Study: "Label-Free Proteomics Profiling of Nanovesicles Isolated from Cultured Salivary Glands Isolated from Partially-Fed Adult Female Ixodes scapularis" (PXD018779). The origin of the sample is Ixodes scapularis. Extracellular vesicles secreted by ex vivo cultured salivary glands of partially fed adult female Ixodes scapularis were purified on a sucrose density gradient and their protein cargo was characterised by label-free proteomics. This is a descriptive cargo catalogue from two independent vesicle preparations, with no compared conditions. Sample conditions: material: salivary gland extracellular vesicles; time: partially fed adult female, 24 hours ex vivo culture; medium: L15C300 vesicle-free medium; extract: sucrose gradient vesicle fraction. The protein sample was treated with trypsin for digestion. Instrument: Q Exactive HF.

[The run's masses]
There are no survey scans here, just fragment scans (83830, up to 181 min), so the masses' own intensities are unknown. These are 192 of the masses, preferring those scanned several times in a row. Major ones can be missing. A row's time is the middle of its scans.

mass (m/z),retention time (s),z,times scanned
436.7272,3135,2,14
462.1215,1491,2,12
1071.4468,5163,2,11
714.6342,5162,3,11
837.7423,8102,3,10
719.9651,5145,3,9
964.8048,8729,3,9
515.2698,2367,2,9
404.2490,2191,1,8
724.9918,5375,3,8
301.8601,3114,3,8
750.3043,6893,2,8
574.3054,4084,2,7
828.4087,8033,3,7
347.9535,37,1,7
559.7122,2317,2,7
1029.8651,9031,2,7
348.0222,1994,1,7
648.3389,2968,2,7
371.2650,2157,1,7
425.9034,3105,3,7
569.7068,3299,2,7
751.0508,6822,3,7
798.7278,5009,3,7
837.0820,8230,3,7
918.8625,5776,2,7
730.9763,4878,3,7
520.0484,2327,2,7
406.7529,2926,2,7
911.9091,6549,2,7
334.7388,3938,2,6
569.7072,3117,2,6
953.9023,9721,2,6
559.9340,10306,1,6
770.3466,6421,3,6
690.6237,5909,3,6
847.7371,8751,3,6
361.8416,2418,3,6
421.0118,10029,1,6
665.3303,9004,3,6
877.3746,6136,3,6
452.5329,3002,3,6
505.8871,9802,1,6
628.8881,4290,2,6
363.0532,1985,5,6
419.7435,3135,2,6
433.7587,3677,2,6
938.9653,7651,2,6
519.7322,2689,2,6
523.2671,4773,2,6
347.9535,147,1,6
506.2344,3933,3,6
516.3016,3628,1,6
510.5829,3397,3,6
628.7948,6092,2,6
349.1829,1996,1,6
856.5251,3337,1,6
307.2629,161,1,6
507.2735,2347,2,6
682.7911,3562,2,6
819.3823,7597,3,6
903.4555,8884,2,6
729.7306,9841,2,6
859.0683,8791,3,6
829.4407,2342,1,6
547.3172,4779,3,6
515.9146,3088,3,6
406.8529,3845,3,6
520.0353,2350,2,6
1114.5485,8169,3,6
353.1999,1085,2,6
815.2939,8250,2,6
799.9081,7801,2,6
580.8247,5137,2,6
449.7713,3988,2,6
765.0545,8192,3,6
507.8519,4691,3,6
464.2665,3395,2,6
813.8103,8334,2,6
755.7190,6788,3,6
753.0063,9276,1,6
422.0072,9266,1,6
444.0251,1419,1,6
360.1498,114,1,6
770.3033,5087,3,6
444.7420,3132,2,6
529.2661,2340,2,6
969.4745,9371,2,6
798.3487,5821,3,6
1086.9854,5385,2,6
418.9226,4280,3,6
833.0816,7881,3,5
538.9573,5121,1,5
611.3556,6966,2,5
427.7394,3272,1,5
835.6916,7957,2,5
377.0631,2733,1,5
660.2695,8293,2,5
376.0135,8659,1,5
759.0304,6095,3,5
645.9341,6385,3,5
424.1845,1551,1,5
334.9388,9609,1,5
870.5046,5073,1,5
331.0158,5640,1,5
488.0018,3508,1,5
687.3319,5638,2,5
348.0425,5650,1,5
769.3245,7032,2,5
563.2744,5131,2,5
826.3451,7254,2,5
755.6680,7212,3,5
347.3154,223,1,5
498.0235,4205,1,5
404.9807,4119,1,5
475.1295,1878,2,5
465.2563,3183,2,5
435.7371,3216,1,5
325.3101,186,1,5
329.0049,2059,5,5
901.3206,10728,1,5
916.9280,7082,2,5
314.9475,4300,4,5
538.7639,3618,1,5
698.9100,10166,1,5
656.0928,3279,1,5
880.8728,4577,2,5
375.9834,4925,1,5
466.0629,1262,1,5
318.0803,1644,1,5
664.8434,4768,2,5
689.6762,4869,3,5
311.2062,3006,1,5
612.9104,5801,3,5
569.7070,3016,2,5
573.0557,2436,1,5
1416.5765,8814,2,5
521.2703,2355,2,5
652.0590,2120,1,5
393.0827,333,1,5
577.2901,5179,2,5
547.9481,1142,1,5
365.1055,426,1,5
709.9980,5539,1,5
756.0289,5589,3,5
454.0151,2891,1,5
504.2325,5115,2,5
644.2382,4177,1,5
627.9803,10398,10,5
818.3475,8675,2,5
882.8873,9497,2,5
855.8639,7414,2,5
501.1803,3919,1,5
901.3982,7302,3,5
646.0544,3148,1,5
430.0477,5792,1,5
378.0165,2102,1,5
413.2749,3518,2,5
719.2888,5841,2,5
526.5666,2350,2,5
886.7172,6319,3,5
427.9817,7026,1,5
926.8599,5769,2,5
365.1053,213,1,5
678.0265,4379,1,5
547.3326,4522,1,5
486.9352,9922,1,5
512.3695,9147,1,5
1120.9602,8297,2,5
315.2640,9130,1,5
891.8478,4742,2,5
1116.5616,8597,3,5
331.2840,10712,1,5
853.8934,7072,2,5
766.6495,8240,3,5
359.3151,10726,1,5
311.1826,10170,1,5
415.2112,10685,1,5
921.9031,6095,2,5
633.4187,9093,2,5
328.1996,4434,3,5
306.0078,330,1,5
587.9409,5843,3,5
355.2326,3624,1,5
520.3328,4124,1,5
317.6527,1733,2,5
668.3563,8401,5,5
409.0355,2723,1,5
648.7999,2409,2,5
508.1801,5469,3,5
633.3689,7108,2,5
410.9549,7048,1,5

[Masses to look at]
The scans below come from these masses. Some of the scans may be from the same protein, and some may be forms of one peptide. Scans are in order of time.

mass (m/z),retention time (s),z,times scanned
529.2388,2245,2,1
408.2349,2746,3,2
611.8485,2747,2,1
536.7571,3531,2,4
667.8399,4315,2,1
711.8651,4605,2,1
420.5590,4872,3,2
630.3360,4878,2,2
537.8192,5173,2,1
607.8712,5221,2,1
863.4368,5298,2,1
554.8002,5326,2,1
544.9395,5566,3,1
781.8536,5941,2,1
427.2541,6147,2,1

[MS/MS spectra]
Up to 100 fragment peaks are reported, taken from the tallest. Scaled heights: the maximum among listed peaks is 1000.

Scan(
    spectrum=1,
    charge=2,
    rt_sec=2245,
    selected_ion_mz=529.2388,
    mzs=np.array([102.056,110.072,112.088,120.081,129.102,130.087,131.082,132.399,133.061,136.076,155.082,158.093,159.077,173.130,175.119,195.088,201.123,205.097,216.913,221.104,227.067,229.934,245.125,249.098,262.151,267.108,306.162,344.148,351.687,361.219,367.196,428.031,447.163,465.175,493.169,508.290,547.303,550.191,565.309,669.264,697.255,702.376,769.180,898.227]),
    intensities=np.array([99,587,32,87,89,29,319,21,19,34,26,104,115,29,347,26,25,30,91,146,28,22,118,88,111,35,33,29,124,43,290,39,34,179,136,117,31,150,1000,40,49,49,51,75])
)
Top candidate: (pyro)-QDEHGFVSR (prob. 99%)
Peak assignments: imm. E 102.056; imm. H 110.072; imm. R-NH3 112.088; imm. F 120.081; y1-NH3 158.093; y1 175.119; internal-HG 195.088; internal-GF 205.097; b2 227.067; y2-NH3 245.125; internal-EH-H2O 249.098; y2 262.151; internal-EH 267.108; y6^2 351.687; y3 361.219; a4 465.175; b4 493.169; y4 508.290; y5-H2O 547.303; b5 550.191; y5 565.309; a6 669.264; b6 697.255; y6 702.376

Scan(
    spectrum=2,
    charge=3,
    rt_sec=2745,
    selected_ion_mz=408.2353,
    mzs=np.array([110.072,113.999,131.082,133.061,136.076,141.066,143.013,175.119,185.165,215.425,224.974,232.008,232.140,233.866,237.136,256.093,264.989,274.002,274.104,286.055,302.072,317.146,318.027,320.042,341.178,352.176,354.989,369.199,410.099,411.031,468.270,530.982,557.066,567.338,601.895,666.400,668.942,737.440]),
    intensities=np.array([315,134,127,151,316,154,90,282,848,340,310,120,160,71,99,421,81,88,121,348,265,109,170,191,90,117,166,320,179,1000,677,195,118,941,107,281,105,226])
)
Top candidate: LVGTDAVVVHGR (prob. 99%)
Peak assignments: imm. H 110.072; y1 175.119; a2 185.165; y2 232.140; internal-VH 237.136; internal-GTD-H2O 256.093; internal-GTD 274.104; y3-NH3 352.176; y3 369.199; y4 468.270; y5 567.338; y6 666.400; y7 737.440

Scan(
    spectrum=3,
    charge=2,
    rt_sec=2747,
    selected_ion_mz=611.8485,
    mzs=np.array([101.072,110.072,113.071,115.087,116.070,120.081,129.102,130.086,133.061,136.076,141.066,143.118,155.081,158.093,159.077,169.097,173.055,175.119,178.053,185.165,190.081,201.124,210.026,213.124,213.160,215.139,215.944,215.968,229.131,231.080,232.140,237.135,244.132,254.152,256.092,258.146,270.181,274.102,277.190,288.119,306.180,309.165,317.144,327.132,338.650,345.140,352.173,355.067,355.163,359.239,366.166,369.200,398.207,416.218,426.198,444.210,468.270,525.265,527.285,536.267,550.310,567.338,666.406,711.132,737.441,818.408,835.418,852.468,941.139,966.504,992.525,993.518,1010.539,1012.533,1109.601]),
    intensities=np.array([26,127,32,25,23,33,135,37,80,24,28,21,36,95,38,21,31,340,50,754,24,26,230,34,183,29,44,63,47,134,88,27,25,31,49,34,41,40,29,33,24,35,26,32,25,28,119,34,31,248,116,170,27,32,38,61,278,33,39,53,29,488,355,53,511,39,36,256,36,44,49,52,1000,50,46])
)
The same neutral mass as scan 2, at another charge and at about the same time. Shared peaks include scan 2's y1, y2, y3, y4, y5, y6 and y7.
Top candidate: LVGTDAVVVHGR (prob. 99%)
Peak assignments: imm. H 110.072; internal-GT-H2O 141.066; y1-NH3 158.093; internal-GT 159.077; y1 175.119; a2 185.165; b2 213.160; y2 232.140; internal-VH 237.135; internal-GTD-H2O 256.092; internal-VGT 258.146; b3 270.181; internal-GTD 274.102; internal-TDA 288.119; internal-GTDA 345.140; y3-NH3 352.173; y3 369.200; y4 468.270; y5-NH3 550.310; y5 567.338; y6 666.406; y7 737.441; y8 852.468; y10-H2O 992.525; y10-NH3 993.518; y10 1010.539; y11 1109.601

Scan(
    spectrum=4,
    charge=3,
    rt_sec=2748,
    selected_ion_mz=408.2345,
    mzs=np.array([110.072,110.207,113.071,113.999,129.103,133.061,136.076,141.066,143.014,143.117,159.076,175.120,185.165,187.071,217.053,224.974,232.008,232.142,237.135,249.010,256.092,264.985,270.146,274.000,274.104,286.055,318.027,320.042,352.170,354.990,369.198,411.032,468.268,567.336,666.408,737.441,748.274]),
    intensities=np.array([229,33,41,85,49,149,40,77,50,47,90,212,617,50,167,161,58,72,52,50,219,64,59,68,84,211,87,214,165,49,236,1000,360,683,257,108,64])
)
The same neutral mass as scan 3, in a different charge state and at about the same time. The peaks in common include scan 3's y1, y2, y3, y4, y5, y6 and y7.
Top candidate: LVGTDAVVVHGR (prob. 99%)
Peak assignments: imm. H 110.072; internal-GT-H2O 141.066; internal-GT 159.076; y1 175.120; a2 185.165; internal-DA 187.071; y2 232.142; internal-VH 237.135; internal-GTD-H2O 256.092; internal-GTD 274.104; y3-NH3 352.170; y3 369.198; y4 468.268; y5 567.336; y6 666.408; y7 737.441

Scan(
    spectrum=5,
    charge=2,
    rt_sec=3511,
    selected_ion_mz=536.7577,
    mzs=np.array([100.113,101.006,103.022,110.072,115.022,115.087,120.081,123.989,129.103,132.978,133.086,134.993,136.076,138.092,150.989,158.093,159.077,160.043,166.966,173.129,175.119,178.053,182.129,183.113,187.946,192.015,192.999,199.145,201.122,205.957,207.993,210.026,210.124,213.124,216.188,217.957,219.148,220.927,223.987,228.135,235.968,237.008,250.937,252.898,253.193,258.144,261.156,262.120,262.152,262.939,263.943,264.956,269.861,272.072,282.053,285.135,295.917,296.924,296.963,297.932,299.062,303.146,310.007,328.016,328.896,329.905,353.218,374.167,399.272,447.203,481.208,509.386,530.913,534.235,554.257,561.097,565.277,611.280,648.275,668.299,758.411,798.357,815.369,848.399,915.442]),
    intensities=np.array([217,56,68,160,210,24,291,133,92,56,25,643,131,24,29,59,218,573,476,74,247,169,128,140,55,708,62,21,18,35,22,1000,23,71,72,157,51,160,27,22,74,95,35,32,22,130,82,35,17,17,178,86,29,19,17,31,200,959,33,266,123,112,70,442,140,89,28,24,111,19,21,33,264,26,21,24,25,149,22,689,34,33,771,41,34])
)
Top candidate: TGVFGGYSER (prob. 99%)
Peak assignments: imm. F 120.081; imm. Y 136.076; y1-NH3 158.093; b2 159.077; y1 175.119; b3 258.144; internal-FGG 262.120; y3-NH3 374.167; y4 554.257; y5 611.280; y6 668.299; y7 815.369

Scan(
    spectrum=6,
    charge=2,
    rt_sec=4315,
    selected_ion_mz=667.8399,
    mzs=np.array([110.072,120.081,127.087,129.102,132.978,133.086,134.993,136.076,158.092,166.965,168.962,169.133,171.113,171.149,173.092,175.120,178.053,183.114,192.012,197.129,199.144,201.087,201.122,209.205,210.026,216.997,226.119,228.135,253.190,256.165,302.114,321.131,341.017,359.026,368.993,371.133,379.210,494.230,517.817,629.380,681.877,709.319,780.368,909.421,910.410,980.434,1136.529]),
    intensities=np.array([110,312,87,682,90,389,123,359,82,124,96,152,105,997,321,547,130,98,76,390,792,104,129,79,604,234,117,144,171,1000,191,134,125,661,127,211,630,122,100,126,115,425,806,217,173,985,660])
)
Top candidate: VVGVAEASQDFGR (prob. 99%)
Peak assignments: imm. F 120.081; y1-NH3 158.092; internal-VA 171.113; a2 171.149; internal-AE-CO 173.092; y1 175.120; b2 199.144; internal-AE 201.087; internal-GVA 228.135; b3 256.165; y3 379.210; y4 494.230; y6 709.319; y7 780.368; y8 909.421; y9 980.434; y11 1136.529

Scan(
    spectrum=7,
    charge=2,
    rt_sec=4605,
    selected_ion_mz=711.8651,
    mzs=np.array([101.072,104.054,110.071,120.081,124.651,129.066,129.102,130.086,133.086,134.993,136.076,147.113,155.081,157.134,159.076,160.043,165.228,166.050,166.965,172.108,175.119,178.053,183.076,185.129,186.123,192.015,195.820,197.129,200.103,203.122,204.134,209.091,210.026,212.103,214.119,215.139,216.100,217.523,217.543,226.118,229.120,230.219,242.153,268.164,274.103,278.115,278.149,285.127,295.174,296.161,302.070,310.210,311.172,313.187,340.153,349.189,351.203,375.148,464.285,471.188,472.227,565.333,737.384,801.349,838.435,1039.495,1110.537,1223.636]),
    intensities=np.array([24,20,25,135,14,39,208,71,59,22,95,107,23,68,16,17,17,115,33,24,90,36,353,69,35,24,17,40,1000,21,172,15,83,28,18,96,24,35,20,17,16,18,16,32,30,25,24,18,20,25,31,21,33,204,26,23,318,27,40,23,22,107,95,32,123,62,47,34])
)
Top candidate: AQLASNTGDTIFGK (prob. 99%)
Peak assignments: imm. Q 101.072; imm. F 120.081; y1-H2O 129.102; y1-NH3 130.086; y1 147.113; internal-LA-CO 157.134; internal-AS 159.076; a2 172.108; b2-NH3 183.076; internal-LA 185.129; y2-H2O 186.123; internal-TI-H2O 197.129; b2 200.103; y2 204.134; internal-TI 215.139; internal-TGD 274.103; b3-H2O 295.174; b3-NH3 296.161; b3 313.187; y3 351.203; internal-TGDT 375.148; y4 464.285; y5 565.333; y7 737.384; y8 838.435; y10 1039.495; y11 1110.537; y12 1223.636

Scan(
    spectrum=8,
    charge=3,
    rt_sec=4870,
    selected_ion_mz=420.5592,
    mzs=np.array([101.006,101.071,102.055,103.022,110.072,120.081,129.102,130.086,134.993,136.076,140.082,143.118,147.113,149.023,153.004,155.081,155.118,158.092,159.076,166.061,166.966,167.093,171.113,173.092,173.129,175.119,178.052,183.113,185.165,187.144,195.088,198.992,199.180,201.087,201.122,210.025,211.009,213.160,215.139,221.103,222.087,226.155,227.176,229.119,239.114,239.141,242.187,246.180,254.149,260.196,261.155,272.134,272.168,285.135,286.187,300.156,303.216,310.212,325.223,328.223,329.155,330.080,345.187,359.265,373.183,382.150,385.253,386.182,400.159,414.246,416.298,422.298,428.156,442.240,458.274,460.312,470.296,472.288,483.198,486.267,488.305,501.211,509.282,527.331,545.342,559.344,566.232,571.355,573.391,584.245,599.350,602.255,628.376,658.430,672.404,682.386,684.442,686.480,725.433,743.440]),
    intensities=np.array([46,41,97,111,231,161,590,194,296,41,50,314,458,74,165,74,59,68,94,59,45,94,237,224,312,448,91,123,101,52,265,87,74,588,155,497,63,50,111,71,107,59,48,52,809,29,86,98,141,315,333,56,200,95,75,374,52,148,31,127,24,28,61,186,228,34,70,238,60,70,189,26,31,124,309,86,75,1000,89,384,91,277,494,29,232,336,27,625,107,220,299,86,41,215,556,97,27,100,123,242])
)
Top candidate: THFDTVAEVLK (prob. 99%)
Peak assignments: imm. E 102.055; imm. H 110.072; imm. F 120.081; y1-H2O 129.102; y1-NH3 130.086; y1 147.113; b2-H2O 221.103; b2 239.114; y2-H2O 242.187; y2 260.196; internal-VAE 300.156; y3 359.265; b3 386.182; internal-HFD 400.159; y4-H2O 470.296; b4-H2O 483.198; y4 488.305; b4 501.211; y5 559.344; b5-H2O 584.245; b5 602.255
Likely interfering peptide: RDTLLLELKR/3 at m/z 419.59, with y1 175.119; b2 272.134; y2 303.216; b3 373.183; y3 416.298; b4 486.267; y4 545.342; b5 599.350

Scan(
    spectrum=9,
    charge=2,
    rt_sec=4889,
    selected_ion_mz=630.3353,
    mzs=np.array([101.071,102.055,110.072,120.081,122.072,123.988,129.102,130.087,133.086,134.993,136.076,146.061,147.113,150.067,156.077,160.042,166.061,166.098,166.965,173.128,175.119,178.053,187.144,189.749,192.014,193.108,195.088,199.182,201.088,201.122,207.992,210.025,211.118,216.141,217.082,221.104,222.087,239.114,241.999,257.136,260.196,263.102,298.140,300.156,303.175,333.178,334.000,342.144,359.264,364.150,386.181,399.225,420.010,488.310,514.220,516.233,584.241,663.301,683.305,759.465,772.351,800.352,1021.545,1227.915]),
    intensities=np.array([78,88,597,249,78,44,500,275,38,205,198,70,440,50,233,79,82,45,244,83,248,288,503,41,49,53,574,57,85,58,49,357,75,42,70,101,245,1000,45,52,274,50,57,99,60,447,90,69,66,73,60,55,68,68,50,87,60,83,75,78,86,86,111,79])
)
Same neutral mass as scan 8, in a different charge state and at about the same time. Shared peaks include that scan's b2, b3, y1, y2, y3 and y4.
Top candidate: THFDTVAEVLK (prob. 99%)
Peak assignments: imm. E 102.055; imm. H 110.072; imm. F 120.081; y1-H2O 129.102; y1-NH3 130.087; y1 147.113; a2 211.118; b2-H2O 221.104; b2 239.114; y2 260.196; internal-VAE 300.156; y3 359.264; internal-FDT 364.150; b3 386.181; internal-VAEV 399.225; y4 488.310; b5-H2O 584.241; b6-H2O 683.305; y7 759.465; b7 772.351; y9 1021.545

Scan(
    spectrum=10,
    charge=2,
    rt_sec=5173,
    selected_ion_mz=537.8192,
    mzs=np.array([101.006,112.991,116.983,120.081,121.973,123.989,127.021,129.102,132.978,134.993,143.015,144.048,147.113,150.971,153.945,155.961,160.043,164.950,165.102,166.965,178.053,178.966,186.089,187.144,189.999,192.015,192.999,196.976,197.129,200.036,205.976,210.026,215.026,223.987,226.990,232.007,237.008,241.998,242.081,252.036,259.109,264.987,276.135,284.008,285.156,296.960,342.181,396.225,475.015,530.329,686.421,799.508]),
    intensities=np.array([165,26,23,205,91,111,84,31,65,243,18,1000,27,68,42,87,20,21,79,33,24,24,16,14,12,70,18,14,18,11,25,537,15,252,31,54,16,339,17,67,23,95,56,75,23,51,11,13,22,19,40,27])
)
Top candidate: FQIGVGQVVK (prob. 90%)
Peak assignments: imm. F 120.081; y1-H2O 129.102; y1 147.113; b2-NH3 259.109; b2 276.135; y5 530.329; y7 686.421; y8 799.508

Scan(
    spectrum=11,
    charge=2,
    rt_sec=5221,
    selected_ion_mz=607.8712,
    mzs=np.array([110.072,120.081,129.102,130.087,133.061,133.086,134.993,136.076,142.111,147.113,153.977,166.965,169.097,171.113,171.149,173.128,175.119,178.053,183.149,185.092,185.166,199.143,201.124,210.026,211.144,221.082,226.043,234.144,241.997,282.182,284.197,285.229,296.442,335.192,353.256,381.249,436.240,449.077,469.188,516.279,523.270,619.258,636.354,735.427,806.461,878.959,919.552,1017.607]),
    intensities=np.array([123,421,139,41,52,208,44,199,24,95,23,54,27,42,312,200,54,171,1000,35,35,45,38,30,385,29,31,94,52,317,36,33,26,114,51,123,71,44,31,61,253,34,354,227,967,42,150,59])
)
Top candidate: VVPIAVLSTTSK (prob. 99%)
Peak assignments: y1-H2O 129.102; y1-NH3 130.087; y1 147.113; a2 171.149; b2 199.143; y2 234.144; internal-PIA 282.182; internal-IAV 284.197; y3 335.192; internal-VPIA 381.249; y4 436.240; y5 523.270; y6 636.354; y7 735.427; y8 806.461; y9 919.552

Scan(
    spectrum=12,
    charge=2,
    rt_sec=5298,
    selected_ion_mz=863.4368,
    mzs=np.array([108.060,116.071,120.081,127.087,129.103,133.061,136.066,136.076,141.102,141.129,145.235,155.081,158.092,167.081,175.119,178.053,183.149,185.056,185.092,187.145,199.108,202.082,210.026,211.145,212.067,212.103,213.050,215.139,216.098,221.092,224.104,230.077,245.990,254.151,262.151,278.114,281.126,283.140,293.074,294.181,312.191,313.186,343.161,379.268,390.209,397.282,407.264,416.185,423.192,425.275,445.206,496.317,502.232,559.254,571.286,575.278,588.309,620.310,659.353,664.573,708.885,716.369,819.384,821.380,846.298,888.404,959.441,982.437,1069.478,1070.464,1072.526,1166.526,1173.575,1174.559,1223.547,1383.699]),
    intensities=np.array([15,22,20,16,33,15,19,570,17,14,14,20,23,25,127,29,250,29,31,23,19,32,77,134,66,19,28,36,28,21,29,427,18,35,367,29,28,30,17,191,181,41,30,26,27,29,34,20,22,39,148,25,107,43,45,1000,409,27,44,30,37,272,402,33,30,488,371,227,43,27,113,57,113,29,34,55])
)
Top candidate: DNIPITIAPTDPTDSR (prob. 99%)
Peak assignments: y1-NH3 158.092; y1 175.119; internal-IP-CO 183.149; internal-IT-CO 187.145; internal-PT 199.108; a2 202.082; internal-IP 211.145; b2-H2O 212.067; b2-NH3 213.050; internal-IT 215.139; b2 230.077; y2 262.151; internal-PIT-H2O 294.181; internal-PIT 312.191; b3 343.161; internal-IPIT 425.275; y5 575.278; y8 888.404; y9 959.441; y10 1072.526; y11 1173.575; y13 1383.699

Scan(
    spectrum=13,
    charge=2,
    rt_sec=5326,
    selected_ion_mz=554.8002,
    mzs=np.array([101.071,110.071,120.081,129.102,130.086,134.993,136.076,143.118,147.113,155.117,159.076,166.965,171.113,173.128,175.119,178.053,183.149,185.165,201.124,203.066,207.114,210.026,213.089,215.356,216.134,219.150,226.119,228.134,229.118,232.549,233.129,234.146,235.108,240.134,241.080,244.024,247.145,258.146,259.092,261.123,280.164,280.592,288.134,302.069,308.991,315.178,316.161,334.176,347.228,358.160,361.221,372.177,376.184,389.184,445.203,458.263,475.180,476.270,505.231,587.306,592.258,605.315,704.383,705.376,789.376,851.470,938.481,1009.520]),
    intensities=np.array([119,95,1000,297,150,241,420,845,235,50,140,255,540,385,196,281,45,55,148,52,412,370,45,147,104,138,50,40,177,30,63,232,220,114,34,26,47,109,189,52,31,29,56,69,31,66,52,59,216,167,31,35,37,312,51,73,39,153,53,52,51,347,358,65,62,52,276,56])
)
Top candidate: VASFVEELSK (prob. 99%)
Peak assignments: imm. F 120.081; y1-H2O 129.102; y1-NH3 130.086; a2 143.118; y1 147.113; internal-AS 159.076; b2 171.113; internal-LS-CO 173.128; internal-LS 201.124; internal-SF-CO 207.114; y2-H2O 216.134; internal-FV-CO 219.150; internal-VE 229.118; y2 234.146; internal-SF 235.108; b3-H2O 240.134; internal-EE-H2O 241.080; internal-FV 247.145; b3 258.146; internal-EE 259.092; internal-SFV 334.176; y3 347.228; internal-VEE 358.160; internal-EEL 372.177; internal-FVE 376.184; y4-H2O 458.263; y4 476.270; internal-FVEE 505.231; y5-H2O 587.306; y5 605.315; y6 704.383; y8 938.481; y9 1009.520

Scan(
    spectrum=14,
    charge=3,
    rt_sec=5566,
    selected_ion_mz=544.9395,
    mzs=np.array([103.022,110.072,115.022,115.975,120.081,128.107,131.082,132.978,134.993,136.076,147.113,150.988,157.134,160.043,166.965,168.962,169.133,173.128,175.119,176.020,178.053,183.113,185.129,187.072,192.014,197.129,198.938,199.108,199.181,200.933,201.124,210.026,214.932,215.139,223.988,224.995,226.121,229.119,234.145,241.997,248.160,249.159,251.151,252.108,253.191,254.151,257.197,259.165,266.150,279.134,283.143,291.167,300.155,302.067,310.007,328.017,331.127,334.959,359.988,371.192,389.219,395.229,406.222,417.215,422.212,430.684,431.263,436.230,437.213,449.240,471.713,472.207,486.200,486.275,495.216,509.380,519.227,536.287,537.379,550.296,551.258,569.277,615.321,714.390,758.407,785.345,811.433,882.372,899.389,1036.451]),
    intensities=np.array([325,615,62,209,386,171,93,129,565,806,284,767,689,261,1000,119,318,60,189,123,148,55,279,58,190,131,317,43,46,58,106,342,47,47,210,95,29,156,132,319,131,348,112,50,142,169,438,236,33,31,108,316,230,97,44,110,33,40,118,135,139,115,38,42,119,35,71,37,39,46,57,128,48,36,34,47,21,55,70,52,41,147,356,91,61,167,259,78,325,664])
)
Top candidate: LAIDALHNSEFMGSK (prob. 99%)
Peak assignments: imm. H 110.072; imm. F 120.081; y1 147.113; a2 157.134; b2 185.129; y2 234.145; y3 291.167; internal-AID 300.155; internal-NSE 331.127; internal-AIDA 371.192; b4-H2O 395.229; y4 422.212; internal-ALHN 436.230; internal-DALH 437.213; y5 569.277; y7 785.345; y8-NH3 882.372; y8 899.389; y9 1036.451

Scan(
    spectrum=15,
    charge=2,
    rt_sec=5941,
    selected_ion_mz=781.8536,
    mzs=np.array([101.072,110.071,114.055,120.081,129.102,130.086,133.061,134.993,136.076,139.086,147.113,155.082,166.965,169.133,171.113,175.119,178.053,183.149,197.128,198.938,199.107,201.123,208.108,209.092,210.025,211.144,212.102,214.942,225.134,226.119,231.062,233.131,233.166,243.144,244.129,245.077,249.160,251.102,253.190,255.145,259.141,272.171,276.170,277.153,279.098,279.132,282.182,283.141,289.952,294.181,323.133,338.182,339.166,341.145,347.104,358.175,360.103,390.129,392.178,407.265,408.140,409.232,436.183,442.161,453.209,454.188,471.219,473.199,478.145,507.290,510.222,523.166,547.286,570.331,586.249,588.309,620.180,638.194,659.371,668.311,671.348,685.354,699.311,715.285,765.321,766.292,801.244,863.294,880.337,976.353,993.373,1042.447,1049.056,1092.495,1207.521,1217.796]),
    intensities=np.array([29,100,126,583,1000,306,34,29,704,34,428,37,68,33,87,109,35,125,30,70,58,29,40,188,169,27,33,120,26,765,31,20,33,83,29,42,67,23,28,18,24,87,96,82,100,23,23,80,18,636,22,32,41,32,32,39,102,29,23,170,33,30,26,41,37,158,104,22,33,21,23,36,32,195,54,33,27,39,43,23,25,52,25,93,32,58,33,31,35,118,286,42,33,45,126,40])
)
Top candidate: (ac)-ANKDDEYDYLFK (prob. 99%)
Peak assignments: b1 114.055; imm. F 120.081; y1-H2O 129.102; y1-NH3 130.086; imm. Y 136.076; y1 147.113; internal-DD 231.062; internal-NK 243.144; internal-KD 244.129; internal-DE 245.077; internal-YD-CO 251.102; y2-H2O 276.170; y2-NH3 277.153; internal-YD 279.098; y2 294.181; b3-H2O 338.182; b3-NH3 339.166; internal-DDE 360.103; internal-DEY-H2O 390.129; y3 407.265; internal-DEY 408.140; internal-YDY 442.161; b4-H2O 453.209; b4-NH3 454.188; b4 471.219; internal-NKDD 473.199; internal-DDEY 523.166; y4 570.331; b5 586.249; y10^2 668.311; y5 685.354; b6 715.285; b8-NH3 976.353; b8 993.373; y8 1092.495; y9 1207.521

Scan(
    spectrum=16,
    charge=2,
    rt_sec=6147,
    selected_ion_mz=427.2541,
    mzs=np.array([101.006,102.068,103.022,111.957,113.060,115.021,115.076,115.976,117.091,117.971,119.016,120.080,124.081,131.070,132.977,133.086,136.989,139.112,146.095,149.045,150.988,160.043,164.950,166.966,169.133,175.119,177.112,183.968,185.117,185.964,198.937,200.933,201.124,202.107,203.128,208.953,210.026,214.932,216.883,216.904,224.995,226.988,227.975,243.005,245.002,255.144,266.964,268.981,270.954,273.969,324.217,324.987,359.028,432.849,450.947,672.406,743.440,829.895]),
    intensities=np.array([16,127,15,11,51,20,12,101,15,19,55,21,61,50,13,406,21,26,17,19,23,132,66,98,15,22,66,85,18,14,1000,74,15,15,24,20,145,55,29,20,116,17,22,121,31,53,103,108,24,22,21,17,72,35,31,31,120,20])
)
Top candidate: unknown

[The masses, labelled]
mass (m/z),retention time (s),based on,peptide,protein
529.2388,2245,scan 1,(pyro)-QDEHGFVSR,Putative heat shock protein (A0A4D5RNQ8)
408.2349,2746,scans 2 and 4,LVGTDAVVVHGR,Putative heat shock protein (A0A4D5RNQ8)
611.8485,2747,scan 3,LVGTDAVVVHGR,Putative heat shock protein (A0A4D5RNQ8)
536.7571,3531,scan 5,TGVFGGYSER,IscW_ISCW018603 (or a close relative)
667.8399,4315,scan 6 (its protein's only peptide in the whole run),VVGVAEASQDFGR,"Secreted salivary gland peptide, putative (B7QBN8) (rests on one peptide)"
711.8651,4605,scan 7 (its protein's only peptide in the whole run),AQLASNTGDTIFGK,Putative zinc-binding protein of the histidine triad hit family (A0A4D5RZH8) (rests on one peptide)
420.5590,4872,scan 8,THFDTVAEVLK,IscW_ISCW018603
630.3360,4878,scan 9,THFDTVAEVLK,IscW_ISCW018603
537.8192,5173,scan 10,FQIGVGQVVK,peptidylprolyl isomerase (A0A4D5RB21)
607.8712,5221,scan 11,VVPIAVLSTTSK,Putative heat shock protein (A0A4D5RNQ8)
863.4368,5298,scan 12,DNIPITIAPTDPTDSR,Putative ras-related protein rab-11a (A0A4D5RYG6)
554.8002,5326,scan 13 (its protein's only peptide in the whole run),VASFVEELSK,Putative salivary secreted cytotoxin (A0A4D5S5H0) (rests on one peptide)
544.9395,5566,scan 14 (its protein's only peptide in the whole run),LAIDALHNSEFMGSK,"RNA binding motif-containing protein, putative (B7Q6A0) (rests on one peptide)"
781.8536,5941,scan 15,(ac)-ANKDDEYDYLFK,Putative ras-related protein rab-11a (A0A4D5RYG6)
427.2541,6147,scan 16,unlabelled,-

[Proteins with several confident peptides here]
- Scans 1, 2, 3, 4 and 11: 3 peptides of Putative heat shock protein (A0A4D5RNQ8). These scans cover residues 154-165, 170-178 and 225-236 of its 238 residues.
- Scans 5, 8 and 9: 2 peptides of Salivary cystatin-L (IscW_ISCW018603, B7PKZ2). These scans cover residues 20-29 and 57-67 of its 133 residues. 1 of the peptides could also come from a close relative.
- Scans 12 and 15: 2 peptides of Putative ras-related protein rab-11a (A0A4D5RYG6). These scans cover residues 2-13 and 194-209 of its 217 residues.